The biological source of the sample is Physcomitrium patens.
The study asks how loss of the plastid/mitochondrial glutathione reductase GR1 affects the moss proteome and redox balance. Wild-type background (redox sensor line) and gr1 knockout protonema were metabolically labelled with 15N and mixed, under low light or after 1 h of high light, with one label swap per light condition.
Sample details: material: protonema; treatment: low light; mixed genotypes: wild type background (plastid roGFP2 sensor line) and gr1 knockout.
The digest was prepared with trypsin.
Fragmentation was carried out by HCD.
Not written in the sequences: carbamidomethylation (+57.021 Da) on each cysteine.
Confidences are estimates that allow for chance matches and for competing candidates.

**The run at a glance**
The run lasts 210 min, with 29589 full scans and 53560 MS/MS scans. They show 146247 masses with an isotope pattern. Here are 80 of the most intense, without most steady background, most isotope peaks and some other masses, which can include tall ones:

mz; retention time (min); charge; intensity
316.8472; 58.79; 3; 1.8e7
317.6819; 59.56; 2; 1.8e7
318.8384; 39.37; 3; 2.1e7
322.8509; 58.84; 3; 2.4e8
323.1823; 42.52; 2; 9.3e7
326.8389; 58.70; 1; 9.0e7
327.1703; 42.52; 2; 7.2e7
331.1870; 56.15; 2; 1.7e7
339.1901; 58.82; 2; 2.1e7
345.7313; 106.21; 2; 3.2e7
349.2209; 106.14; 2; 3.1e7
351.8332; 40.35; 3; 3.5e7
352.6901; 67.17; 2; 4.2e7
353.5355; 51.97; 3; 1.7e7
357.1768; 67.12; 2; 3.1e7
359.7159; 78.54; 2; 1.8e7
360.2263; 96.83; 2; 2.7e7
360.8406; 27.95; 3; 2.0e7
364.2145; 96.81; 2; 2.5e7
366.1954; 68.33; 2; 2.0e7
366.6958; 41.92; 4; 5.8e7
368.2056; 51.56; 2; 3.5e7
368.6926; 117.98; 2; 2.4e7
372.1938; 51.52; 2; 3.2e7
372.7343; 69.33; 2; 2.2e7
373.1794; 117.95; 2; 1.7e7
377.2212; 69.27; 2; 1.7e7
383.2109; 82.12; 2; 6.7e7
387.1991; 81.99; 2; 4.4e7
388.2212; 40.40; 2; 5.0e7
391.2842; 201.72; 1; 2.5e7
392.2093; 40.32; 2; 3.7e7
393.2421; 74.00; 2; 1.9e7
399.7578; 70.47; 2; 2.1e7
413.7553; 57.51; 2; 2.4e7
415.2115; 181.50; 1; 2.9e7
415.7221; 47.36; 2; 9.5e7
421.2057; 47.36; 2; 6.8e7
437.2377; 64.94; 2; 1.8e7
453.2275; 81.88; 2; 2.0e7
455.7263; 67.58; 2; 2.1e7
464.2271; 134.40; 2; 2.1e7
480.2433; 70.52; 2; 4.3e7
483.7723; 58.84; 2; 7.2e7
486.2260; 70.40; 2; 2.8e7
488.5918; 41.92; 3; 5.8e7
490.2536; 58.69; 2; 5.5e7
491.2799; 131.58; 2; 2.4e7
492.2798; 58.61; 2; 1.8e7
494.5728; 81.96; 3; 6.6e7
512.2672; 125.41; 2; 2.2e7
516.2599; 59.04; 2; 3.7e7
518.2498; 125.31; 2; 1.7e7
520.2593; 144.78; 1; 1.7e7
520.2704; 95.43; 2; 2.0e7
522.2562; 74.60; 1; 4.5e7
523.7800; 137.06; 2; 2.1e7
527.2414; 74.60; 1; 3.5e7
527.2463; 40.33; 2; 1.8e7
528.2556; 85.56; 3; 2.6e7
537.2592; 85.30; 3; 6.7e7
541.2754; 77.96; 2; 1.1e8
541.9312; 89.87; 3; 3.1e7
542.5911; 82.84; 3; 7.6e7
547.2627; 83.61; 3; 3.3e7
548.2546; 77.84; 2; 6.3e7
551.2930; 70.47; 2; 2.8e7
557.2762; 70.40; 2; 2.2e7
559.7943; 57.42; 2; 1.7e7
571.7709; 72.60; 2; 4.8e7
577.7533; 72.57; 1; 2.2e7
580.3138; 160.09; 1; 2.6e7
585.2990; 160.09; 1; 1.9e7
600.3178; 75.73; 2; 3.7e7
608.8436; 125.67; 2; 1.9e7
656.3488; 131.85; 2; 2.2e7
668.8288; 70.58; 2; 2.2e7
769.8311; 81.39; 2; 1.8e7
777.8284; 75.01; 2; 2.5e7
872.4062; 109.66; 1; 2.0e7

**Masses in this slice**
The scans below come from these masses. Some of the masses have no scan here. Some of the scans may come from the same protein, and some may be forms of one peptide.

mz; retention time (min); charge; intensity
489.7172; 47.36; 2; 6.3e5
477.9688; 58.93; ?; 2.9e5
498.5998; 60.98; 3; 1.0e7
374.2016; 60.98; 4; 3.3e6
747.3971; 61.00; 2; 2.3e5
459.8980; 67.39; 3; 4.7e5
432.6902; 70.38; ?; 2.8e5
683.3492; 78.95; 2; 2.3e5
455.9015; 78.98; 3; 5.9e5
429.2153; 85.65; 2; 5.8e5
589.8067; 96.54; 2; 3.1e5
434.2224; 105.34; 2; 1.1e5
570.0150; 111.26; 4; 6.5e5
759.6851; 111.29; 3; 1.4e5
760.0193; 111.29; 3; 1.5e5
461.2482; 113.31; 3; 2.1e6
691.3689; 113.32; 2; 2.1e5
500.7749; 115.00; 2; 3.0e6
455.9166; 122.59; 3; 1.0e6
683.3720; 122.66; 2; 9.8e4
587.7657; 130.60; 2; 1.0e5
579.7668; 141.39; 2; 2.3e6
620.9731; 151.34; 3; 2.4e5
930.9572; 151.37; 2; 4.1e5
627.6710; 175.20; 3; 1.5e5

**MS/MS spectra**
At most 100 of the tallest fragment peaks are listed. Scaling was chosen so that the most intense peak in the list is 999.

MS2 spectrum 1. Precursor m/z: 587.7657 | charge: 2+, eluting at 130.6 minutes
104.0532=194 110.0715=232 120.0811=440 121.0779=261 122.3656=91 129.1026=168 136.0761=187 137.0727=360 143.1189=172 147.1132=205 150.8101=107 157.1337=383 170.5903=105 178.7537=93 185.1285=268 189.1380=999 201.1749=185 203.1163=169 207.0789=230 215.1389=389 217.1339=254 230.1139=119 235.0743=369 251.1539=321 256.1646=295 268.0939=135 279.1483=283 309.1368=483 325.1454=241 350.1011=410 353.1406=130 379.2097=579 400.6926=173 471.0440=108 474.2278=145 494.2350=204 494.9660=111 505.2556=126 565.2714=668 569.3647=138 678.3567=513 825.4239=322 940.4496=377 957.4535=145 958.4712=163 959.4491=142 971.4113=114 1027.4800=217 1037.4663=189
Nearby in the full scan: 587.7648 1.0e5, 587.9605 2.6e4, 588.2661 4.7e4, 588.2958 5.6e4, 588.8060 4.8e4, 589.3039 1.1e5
Identified fragments: 104.05 imm(M); 120.08 imm(F); 207.08 a2; 235.07 b2; 350.10 b3; 379.21 y3; 494.24 y4; 565.27 y5; 678.36 y6; 825.42 y7; 940.45 y8; 1027.48 y9
Shortlist:
* M[+15.9949]SDFLADGFR (99%)

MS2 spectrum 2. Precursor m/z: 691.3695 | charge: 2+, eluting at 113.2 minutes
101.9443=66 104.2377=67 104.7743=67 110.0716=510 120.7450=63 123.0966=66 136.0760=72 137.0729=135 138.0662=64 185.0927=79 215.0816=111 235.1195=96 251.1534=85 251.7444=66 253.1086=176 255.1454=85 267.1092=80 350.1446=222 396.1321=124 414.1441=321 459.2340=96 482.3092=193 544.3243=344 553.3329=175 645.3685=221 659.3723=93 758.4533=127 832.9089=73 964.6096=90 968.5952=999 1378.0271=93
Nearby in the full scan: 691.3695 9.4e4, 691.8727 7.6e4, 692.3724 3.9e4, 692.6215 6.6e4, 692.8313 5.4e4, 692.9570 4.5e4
Identified fragments: 110.07 imm(H); 136.08 imm(Y); 235.12 int. HP; 255.15 y2-NH3; 267.11 int. EH; 350.14 b3-CH4SO; 396.13 b3-H2O; 414.14 b3; 482.31 y4; 553.33 y9²⁺; 645.37 y5; 659.37 p-CH4SO²⁺; 758.45 y6; 968.60 y8
Shortlist:
* M[+15.9949]EHPLLYPLPR (99%)

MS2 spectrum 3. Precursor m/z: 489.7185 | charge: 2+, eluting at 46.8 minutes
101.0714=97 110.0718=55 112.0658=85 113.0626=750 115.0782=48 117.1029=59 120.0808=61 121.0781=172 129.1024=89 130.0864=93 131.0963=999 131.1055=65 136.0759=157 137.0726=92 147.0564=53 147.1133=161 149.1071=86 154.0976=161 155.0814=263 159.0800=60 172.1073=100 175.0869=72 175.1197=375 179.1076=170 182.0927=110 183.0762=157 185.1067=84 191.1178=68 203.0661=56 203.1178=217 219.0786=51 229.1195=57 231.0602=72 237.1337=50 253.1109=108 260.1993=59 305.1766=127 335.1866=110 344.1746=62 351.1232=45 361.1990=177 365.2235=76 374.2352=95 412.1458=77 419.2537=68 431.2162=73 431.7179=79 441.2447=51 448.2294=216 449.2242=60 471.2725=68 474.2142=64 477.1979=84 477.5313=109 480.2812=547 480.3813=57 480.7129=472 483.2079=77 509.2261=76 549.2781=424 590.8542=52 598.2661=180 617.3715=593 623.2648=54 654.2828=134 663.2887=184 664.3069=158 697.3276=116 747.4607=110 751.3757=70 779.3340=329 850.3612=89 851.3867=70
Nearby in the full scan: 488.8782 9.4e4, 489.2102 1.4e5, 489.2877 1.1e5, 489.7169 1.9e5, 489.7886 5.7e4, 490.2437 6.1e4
Identified fragments: 101.07 a1; 172.11 a2; 175.12 y1; 182.09 b2-H2O; 183.08 b2-NH3; 344.17 y2-NH3; 361.20 y2; 412.15 b4-H2O; 448.23 y3; 480.71 p-H2O²⁺; 549.28 y4; 664.31 y5; 779.33 y6; 850.36 y7
Shortlist:
* QADDTSWR (99%)

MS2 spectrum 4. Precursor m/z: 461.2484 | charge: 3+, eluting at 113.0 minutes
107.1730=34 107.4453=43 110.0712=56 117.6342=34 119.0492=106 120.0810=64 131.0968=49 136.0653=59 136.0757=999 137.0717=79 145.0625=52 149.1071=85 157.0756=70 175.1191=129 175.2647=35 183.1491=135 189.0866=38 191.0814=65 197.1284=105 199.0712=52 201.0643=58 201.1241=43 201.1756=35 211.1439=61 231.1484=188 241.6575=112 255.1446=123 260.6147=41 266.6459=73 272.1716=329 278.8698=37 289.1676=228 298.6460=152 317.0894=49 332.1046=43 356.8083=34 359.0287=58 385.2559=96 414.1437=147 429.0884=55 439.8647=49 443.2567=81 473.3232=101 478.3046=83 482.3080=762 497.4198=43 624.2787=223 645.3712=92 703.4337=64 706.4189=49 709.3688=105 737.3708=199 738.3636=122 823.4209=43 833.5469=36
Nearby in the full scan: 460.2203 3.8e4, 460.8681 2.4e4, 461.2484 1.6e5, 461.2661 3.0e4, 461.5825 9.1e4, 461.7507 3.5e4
The same neutral mass as scan 2, in a different charge state and at about the same time. The peaks in common include that scan's b3, y4 and y5.
Identified fragments: 110.07 imm(H); 136.08 imm(Y); 175.12 y1; 183.15 int. PL-CO; 211.14 int. PL; 241.66 y4²⁺; 255.14 y2-NH3; 272.17 y2; 385.26 y3; 414.14 b3; 482.31 y4; 624.28 b5; 645.37 y5; 709.37 a6; 737.37 b6
Shortlist:
* M[+15.9949]EHPLLYPLPR (98%)

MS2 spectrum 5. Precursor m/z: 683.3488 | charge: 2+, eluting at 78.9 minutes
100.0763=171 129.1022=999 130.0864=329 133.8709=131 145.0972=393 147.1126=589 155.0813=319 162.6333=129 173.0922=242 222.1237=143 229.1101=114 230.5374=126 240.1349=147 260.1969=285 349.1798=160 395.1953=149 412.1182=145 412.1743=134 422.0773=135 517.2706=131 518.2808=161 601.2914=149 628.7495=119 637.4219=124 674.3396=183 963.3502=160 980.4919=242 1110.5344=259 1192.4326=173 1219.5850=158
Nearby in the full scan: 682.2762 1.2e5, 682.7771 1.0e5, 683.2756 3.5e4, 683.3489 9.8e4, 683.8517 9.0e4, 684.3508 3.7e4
Identified fragments: 129.10 y1-H2O; 130.09 y1-NH3; 147.11 y1; 240.13 b2-NH3; 260.20 y2; 518.28 y4; 601.29 b10-H2O²⁺; 674.34 p-H2O²⁺; 980.49 y8; 1219.59 b10
Shortlist:
* KQEFDTVEEIK (90%)

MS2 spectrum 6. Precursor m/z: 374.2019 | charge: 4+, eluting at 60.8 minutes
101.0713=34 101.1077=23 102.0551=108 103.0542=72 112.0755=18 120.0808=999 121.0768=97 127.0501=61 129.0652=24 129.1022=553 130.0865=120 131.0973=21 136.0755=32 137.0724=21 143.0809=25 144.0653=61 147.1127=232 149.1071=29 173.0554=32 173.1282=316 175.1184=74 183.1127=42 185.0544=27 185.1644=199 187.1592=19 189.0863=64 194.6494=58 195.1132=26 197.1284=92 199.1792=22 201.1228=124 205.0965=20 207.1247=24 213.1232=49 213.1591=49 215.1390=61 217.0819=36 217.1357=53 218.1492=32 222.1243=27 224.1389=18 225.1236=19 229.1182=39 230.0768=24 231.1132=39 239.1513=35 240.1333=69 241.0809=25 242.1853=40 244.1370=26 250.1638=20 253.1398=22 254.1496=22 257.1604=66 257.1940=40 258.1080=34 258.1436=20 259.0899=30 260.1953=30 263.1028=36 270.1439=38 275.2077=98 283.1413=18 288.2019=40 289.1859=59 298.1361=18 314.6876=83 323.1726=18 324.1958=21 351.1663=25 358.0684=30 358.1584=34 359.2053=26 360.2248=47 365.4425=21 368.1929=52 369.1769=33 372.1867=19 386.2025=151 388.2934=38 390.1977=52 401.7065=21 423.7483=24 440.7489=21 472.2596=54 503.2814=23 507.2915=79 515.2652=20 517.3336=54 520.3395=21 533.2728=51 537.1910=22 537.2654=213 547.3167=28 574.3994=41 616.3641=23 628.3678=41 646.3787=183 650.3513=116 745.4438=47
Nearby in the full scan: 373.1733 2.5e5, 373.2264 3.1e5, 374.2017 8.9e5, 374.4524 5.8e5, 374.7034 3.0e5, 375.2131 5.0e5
Compared with scan 5, this peptide measures about 128.10 Da heavier. Shared peaks include scan 5's y1. Shifted by that mass: that scan's y2 to 388.29 (y3 here), y4 to 646.38 (y5 here).
Identified fragments: 101.07 imm(Q); 101.11 a1; 102.06 imm(E); 120.08 b2-H2O²⁺; 129.10 y1-H2O; 130.09 y1-NH3; 147.11 y1; 194.65 y3²⁺; 239.15 b2-H2O; 240.13 b2-NH3; 250.16 y4-H2O²⁺; 257.16 b2; 275.21 y2; 314.69 y5-H2O²⁺; 358.16 int. VEE; 368.19 b3-H2O; 369.18 b3-NH3; 386.20 b3; 388.29 y3; 423.75 y7²⁺; 472.26 y8-H2O²⁺; 515.27 b4-H2O; 517.33 y4; 533.27 b4; 628.37 y5-H2O; 646.38 y5; 745.44 y6
Shortlist:
* KQEFDTVEEIKK (99%)

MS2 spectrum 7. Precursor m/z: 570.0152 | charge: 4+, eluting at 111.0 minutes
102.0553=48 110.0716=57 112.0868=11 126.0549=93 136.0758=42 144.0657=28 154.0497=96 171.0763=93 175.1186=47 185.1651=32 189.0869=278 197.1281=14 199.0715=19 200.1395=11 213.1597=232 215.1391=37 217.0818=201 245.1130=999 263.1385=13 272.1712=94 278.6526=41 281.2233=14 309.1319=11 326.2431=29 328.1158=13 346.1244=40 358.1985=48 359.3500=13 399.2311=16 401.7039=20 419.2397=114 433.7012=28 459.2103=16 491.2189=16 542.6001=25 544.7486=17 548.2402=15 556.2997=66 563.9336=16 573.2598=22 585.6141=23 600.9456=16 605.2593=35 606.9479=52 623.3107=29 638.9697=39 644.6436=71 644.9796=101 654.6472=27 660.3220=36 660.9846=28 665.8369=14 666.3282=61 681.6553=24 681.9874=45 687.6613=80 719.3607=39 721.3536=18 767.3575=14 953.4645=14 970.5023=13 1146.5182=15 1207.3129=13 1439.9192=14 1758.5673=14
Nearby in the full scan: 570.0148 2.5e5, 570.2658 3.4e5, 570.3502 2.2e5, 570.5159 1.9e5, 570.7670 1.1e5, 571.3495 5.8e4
Identified fragments: 102.06 imm(E); 110.07 imm(H); 112.09 imm(R-NH3); 136.08 imm(Y); 175.12 y1; 189.09 a2; 199.07 b2-H2O; 217.08 b2; 272.17 y2; 278.65 y4²⁺; 328.12 b3-H2O; 346.12 b3; 401.70 y6-CH4SO²⁺; 419.24 y3; 433.70 y6²⁺; 459.21 b4; 491.22 y7²⁺; 548.24 y8²⁺; 556.30 y4; 563.93 y14³⁺; 573.26 y10-CH4SO²⁺; 605.26 y10²⁺; 606.95 y15³⁺; 644.64 y16³⁺; 644.98 y16³⁺ isotope; 687.66 y17³⁺; 719.36 y5; 767.36 y13²⁺
Shortlist:
* SEELERPNLGGNDM[+15.9949]YHFPR (99%)

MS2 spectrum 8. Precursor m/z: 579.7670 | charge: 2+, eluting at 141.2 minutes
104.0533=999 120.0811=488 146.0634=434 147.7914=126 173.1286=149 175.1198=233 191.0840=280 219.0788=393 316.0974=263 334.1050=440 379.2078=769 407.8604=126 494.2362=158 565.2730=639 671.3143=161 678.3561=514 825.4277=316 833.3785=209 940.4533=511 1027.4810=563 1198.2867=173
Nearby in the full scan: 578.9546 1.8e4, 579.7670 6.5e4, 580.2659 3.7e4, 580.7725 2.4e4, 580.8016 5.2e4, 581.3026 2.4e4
Against scan 1, the neutral mass is about 16.00 Da lighter. Shared peaks include scan 1's y3, y4, y5, y6, y7, y8 and y9. Shifted by that mass: that scan's b2 to 219.08, b3 to 334.11.
Identified fragments: 104.05 imm(M); 120.08 imm(F); 175.12 y1; 191.08 a2; 219.08 b2; 316.10 b3-H2O; 334.11 b3; 379.21 y3; 494.24 y4; 565.27 y5; 678.36 y6; 825.43 y7; 940.45 y8; 1027.48 y9
Shortlist:
* MSDFLADGFR (99%)

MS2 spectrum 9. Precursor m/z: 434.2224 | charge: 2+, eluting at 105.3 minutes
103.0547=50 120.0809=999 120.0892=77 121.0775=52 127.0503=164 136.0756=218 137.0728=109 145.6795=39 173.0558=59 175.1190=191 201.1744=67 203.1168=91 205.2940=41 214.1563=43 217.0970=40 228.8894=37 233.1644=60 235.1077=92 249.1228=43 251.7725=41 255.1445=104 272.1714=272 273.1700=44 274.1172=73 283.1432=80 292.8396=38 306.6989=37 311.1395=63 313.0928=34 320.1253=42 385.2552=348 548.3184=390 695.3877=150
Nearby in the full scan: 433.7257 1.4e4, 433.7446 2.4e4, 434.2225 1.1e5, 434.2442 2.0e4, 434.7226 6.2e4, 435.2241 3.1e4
Identified fragments: 120.08 imm(F); 136.08 imm(Y); 173.06 b2; 175.12 y1; 255.14 y2-NH3; 272.17 y2; 283.14 int. FY-CO; 311.14 int. FY; 320.13 b3; 385.26 y3; 548.32 y4; 695.39 y5
Shortlist:
* GDFYIPR (99%)

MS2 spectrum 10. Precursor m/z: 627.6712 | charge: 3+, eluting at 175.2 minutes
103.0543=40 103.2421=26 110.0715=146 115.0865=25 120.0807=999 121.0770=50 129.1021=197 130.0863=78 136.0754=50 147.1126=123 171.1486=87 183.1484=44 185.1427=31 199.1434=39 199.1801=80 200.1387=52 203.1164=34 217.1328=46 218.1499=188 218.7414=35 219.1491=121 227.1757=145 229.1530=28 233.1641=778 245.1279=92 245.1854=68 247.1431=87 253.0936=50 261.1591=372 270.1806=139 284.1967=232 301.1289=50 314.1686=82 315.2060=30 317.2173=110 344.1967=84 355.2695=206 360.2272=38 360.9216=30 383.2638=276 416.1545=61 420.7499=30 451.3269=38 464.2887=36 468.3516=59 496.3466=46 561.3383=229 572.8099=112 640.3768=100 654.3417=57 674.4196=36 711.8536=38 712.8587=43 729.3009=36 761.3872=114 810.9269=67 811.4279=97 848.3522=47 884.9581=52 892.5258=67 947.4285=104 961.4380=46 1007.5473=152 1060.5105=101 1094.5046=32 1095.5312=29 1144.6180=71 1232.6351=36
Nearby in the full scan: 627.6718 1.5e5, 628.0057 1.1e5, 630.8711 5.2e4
Identified fragments: 110.07 imm(H); 120.08 imm(F); 129.10 y1-H2O; 130.09 y1-NH3; 136.08 imm(Y); 147.11 y1; 171.15 int. VV-CO; 199.14 int. VV; 200.14 y2-H2O; 217.13 int. PF-CO; 218.15 y2; 219.15 int. FV-CO; 233.16 a2; 245.13 int. PF; 247.14 int. FV; 253.09 int. HD; 261.16 b2; 301.13 int. YH; 314.17 int. VVD; 317.22 y3; 344.20 int. PFV; 360.23 b3; 416.15 int. DYH; 464.29 y4; 561.34 y5; 572.81 y10²⁺; 654.34 y11²⁺; 674.42 y6; 711.85 y12²⁺; 761.39 y13²⁺; 810.93 y14²⁺; 811.43 y14²⁺ isotope; 892.53 y8; 1007.55 y9; 1060.51 b9; 1144.62 y10
Shortlist:
* LFVVDYHDAFLPFVAK (99%)

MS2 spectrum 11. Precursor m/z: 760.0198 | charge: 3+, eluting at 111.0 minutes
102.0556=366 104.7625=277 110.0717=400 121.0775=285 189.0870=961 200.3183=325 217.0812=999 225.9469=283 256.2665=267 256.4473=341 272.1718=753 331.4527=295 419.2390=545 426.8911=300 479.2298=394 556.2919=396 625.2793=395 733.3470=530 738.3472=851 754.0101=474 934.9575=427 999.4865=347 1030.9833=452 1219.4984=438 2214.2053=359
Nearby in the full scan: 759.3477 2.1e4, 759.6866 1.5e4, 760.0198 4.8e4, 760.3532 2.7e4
Identified fragments: 102.06 imm(E); 110.07 imm(H); 189.09 a2; 217.08 b2; 272.17 y2; 419.24 y3; 556.29 y4; 738.35 p-CH4SO³⁺; 754.01 p-NH3³⁺; 1030.98 y17²⁺
Shortlist:
* SEELERPNLGGNDM[+15.9949]YHFPR at M+1 (60%)

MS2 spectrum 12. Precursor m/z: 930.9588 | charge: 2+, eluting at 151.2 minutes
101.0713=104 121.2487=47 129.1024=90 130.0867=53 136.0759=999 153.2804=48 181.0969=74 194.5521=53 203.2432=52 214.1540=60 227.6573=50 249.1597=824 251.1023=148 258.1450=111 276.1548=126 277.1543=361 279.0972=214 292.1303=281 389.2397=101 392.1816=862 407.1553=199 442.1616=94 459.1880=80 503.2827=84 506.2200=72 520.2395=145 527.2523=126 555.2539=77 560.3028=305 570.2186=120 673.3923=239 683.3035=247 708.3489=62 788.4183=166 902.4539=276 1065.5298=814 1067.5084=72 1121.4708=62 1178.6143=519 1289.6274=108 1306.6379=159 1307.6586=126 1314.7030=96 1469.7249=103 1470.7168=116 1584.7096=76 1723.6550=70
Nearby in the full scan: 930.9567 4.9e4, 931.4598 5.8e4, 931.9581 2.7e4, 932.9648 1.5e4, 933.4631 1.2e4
Identified fragments: 101.07 imm(Q); 129.10 y1-H2O; 130.09 y1-NH3; 136.08 imm(Y); 249.16 a2; 251.10 int. YD-CO; 258.15 y2-H2O; 276.15 y2; 277.15 b2; 279.10 int. YD; 292.13 int. YQ; 389.24 y3; 392.18 b3; 407.16 int. DYQ; 442.16 int. YDY; 503.28 y4; 520.24 int. DYQI; 560.30 y5; 570.22 int. YDYQ; 673.39 y6; 683.30 b5; 788.42 y7; 902.45 y8; 1065.53 y9; 1178.61 y10; 1289.63 y11-NH3; 1469.72 y12; 1470.72 y12 isotope
Shortlist:
* IYDYQIYNDLGNIEK (99%)

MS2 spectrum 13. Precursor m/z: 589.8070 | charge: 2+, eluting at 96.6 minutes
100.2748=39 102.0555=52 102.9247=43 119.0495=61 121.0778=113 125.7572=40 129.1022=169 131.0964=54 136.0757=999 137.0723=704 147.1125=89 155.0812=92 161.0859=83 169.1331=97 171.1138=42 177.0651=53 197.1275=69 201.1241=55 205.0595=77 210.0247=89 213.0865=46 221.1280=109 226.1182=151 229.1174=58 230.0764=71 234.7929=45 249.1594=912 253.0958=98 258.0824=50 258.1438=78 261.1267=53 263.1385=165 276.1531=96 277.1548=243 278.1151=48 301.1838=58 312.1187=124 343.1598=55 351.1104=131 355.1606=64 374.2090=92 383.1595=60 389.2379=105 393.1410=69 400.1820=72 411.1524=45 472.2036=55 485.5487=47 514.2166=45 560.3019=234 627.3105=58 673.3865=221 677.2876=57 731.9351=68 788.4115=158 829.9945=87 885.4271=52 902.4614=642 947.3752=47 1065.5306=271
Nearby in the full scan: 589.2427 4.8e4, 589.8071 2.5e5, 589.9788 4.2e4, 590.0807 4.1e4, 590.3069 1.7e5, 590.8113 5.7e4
Compared with scan 12, this peptide measures about 682.30 Da lighter. Shared peaks include that scan's b2, y2, y3, y5, y6, y7, y8 and y9.
Identified fragments: 102.06 imm(E); 129.10 y1-H2O; 136.08 imm(Y); 147.11 y1; 171.11 int. LG; 201.12 int. DL-CO; 229.12 int. DL; 230.08 int. ND; 249.16 a2; 258.14 y2-H2O; 276.15 y2; 277.15 b2; 278.12 int. YN; 343.16 int. NDL; 389.24 y3; 393.14 int. YND; 400.18 int. NDLG; 560.30 y5; 673.39 y6; 788.41 y7; 885.43 y8-NH3; 902.46 y8; 1065.53 y9
Shortlist:
* IYNDLGNIEK (99%)

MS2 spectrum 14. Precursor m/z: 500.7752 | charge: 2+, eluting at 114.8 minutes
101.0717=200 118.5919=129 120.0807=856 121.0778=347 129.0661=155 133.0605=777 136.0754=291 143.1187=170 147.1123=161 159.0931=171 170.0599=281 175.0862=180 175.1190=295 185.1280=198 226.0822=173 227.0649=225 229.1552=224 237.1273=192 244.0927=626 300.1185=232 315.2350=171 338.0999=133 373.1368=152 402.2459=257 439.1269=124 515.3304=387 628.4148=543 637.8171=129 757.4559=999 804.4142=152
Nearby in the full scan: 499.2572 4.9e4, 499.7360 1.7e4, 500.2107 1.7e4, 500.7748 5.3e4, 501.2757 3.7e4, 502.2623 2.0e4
Identified fragments: 101.07 imm(Q); 175.12 y1; 226.08 b2-H2O; 227.06 b2-NH3; 244.09 b2; 373.14 b3; 402.25 y3; 515.33 y4; 628.41 y5; 757.46 y6
Shortlist:
* DQELINLR (99%)

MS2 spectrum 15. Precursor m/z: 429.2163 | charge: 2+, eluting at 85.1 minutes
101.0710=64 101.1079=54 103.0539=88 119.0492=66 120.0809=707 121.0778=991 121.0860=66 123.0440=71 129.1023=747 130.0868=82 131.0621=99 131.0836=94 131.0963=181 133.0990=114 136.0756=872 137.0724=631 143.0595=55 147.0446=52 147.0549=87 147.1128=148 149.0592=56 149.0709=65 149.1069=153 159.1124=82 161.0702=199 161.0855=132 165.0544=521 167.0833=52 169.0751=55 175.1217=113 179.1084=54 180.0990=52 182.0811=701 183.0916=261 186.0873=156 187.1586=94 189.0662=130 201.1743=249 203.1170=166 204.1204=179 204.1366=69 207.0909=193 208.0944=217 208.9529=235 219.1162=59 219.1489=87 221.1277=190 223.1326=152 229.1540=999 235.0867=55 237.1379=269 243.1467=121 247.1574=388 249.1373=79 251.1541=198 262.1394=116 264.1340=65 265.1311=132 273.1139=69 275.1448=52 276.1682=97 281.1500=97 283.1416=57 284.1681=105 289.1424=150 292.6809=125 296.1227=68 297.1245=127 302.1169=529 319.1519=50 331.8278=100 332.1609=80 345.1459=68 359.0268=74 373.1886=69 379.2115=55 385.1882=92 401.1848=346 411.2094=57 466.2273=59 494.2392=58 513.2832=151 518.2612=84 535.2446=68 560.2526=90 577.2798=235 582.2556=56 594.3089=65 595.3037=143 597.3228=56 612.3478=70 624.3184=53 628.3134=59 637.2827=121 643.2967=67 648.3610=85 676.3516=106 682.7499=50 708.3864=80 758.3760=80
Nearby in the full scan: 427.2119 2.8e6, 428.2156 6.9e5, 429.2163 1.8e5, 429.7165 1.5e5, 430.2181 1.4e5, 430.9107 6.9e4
Identified fragments: no assignments
Shortlist: no confident match

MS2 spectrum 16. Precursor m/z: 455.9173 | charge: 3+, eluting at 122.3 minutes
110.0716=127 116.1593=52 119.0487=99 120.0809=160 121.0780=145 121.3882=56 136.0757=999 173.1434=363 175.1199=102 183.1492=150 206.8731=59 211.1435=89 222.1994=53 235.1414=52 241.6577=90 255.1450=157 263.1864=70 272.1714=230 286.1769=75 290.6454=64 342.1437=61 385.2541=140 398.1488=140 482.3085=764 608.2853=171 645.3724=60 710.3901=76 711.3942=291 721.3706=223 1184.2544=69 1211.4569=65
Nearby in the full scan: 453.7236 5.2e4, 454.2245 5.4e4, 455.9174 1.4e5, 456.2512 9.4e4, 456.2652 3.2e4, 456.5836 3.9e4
Against scan 4, this peptide measures about 15.99 Da lighter. Recurring here: that scan's y1, y2, y3, y4, y4²⁺ and y5. Moved by the same mass: that scan's b3 to 398.15, b5 to 608.29, b6 to 721.37.
Identified fragments: 110.07 imm(H); 136.08 imm(Y); 175.12 y1; 183.15 int. PL-CO; 211.14 int. PL; 241.66 y4²⁺; 255.15 y2-NH3; 272.17 y2; 385.25 y3; 398.15 b3; 482.31 y4; 608.29 b5; 645.37 y5; 721.37 b6
Shortlist:
* MEHPLLYPLPR (99%)

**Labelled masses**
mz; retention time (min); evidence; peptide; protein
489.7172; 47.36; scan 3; QADDTSWR; Lipoxygenase (A4ZFY7)
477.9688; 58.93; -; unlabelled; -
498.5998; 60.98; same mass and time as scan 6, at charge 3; KQEFDTVEEIKK; Lipoxygenase (A4ZFY7)
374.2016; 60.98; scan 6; KQEFDTVEEIKK; Lipoxygenase (A4ZFY7)
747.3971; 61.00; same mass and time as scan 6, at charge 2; KQEFDTVEEIKK; Lipoxygenase (A4ZFY7)
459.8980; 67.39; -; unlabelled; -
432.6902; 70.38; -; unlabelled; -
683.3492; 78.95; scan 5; KQEFDTVEEIK; Lipoxygenase (A4ZFY7)
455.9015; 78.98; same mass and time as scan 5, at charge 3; KQEFDTVEEIK; Lipoxygenase (A4ZFY7)
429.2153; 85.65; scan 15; unlabelled; -
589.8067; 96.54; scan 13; IYNDLGNIEK; Lipoxygenase (A4ZFY7)
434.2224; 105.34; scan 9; GDFYIPR; Lipoxygenase (A4ZFY7)
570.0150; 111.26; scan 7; SEELERPNLGGNDM[+15.9949]YHFPR; Lipoxygenase (A4ZFY7)
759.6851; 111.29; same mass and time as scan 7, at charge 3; SEELERPNLGGNDM[+15.9949]YHFPR; Lipoxygenase (A4ZFY7)
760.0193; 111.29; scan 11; SEELERPNLGGNDM[+15.9949]YHFPR at M+1 (uncertain); Lipoxygenase (A4ZFY7), if the peptide is right
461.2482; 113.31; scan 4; M[+15.9949]EHPLLYPLPR; Lipoxygenase (A4ZFY7)
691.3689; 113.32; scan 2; M[+15.9949]EHPLLYPLPR; Lipoxygenase (A4ZFY7)
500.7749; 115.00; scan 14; DQELINLR; Lipoxygenase (A4ZFY7)
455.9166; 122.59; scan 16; MEHPLLYPLPR; Lipoxygenase (A4ZFY7)
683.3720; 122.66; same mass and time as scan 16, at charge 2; MEHPLLYPLPR; Lipoxygenase (A4ZFY7)
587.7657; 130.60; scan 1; M[+15.9949]SDFLADGFR; Lipoxygenase (A4ZFY7)
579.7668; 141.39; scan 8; MSDFLADGFR; Lipoxygenase (A4ZFY7)
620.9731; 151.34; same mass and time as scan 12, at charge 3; IYDYQIYNDLGNIEK; Lipoxygenase (A4ZFY7)
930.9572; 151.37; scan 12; IYDYQIYNDLGNIEK; Lipoxygenase (A4ZFY7)
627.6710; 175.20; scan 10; LFVVDYHDAFLPFVAK; Lipoxygenase (A4ZFY7)

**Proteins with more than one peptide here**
- Scans 1, 2, 3, 4, 5, 6, 7, 8, 9, 10, 12, 13, 14 and 16: 11 peptides of Lipoxygenase (LOC112292817, A4ZFY7). These scans cover residues 240-247, 260-293, 321-327, 336-345, 362-373, 416-426, 429-436 and 501-516 of its 938 residues. Scan 11 may belong here too.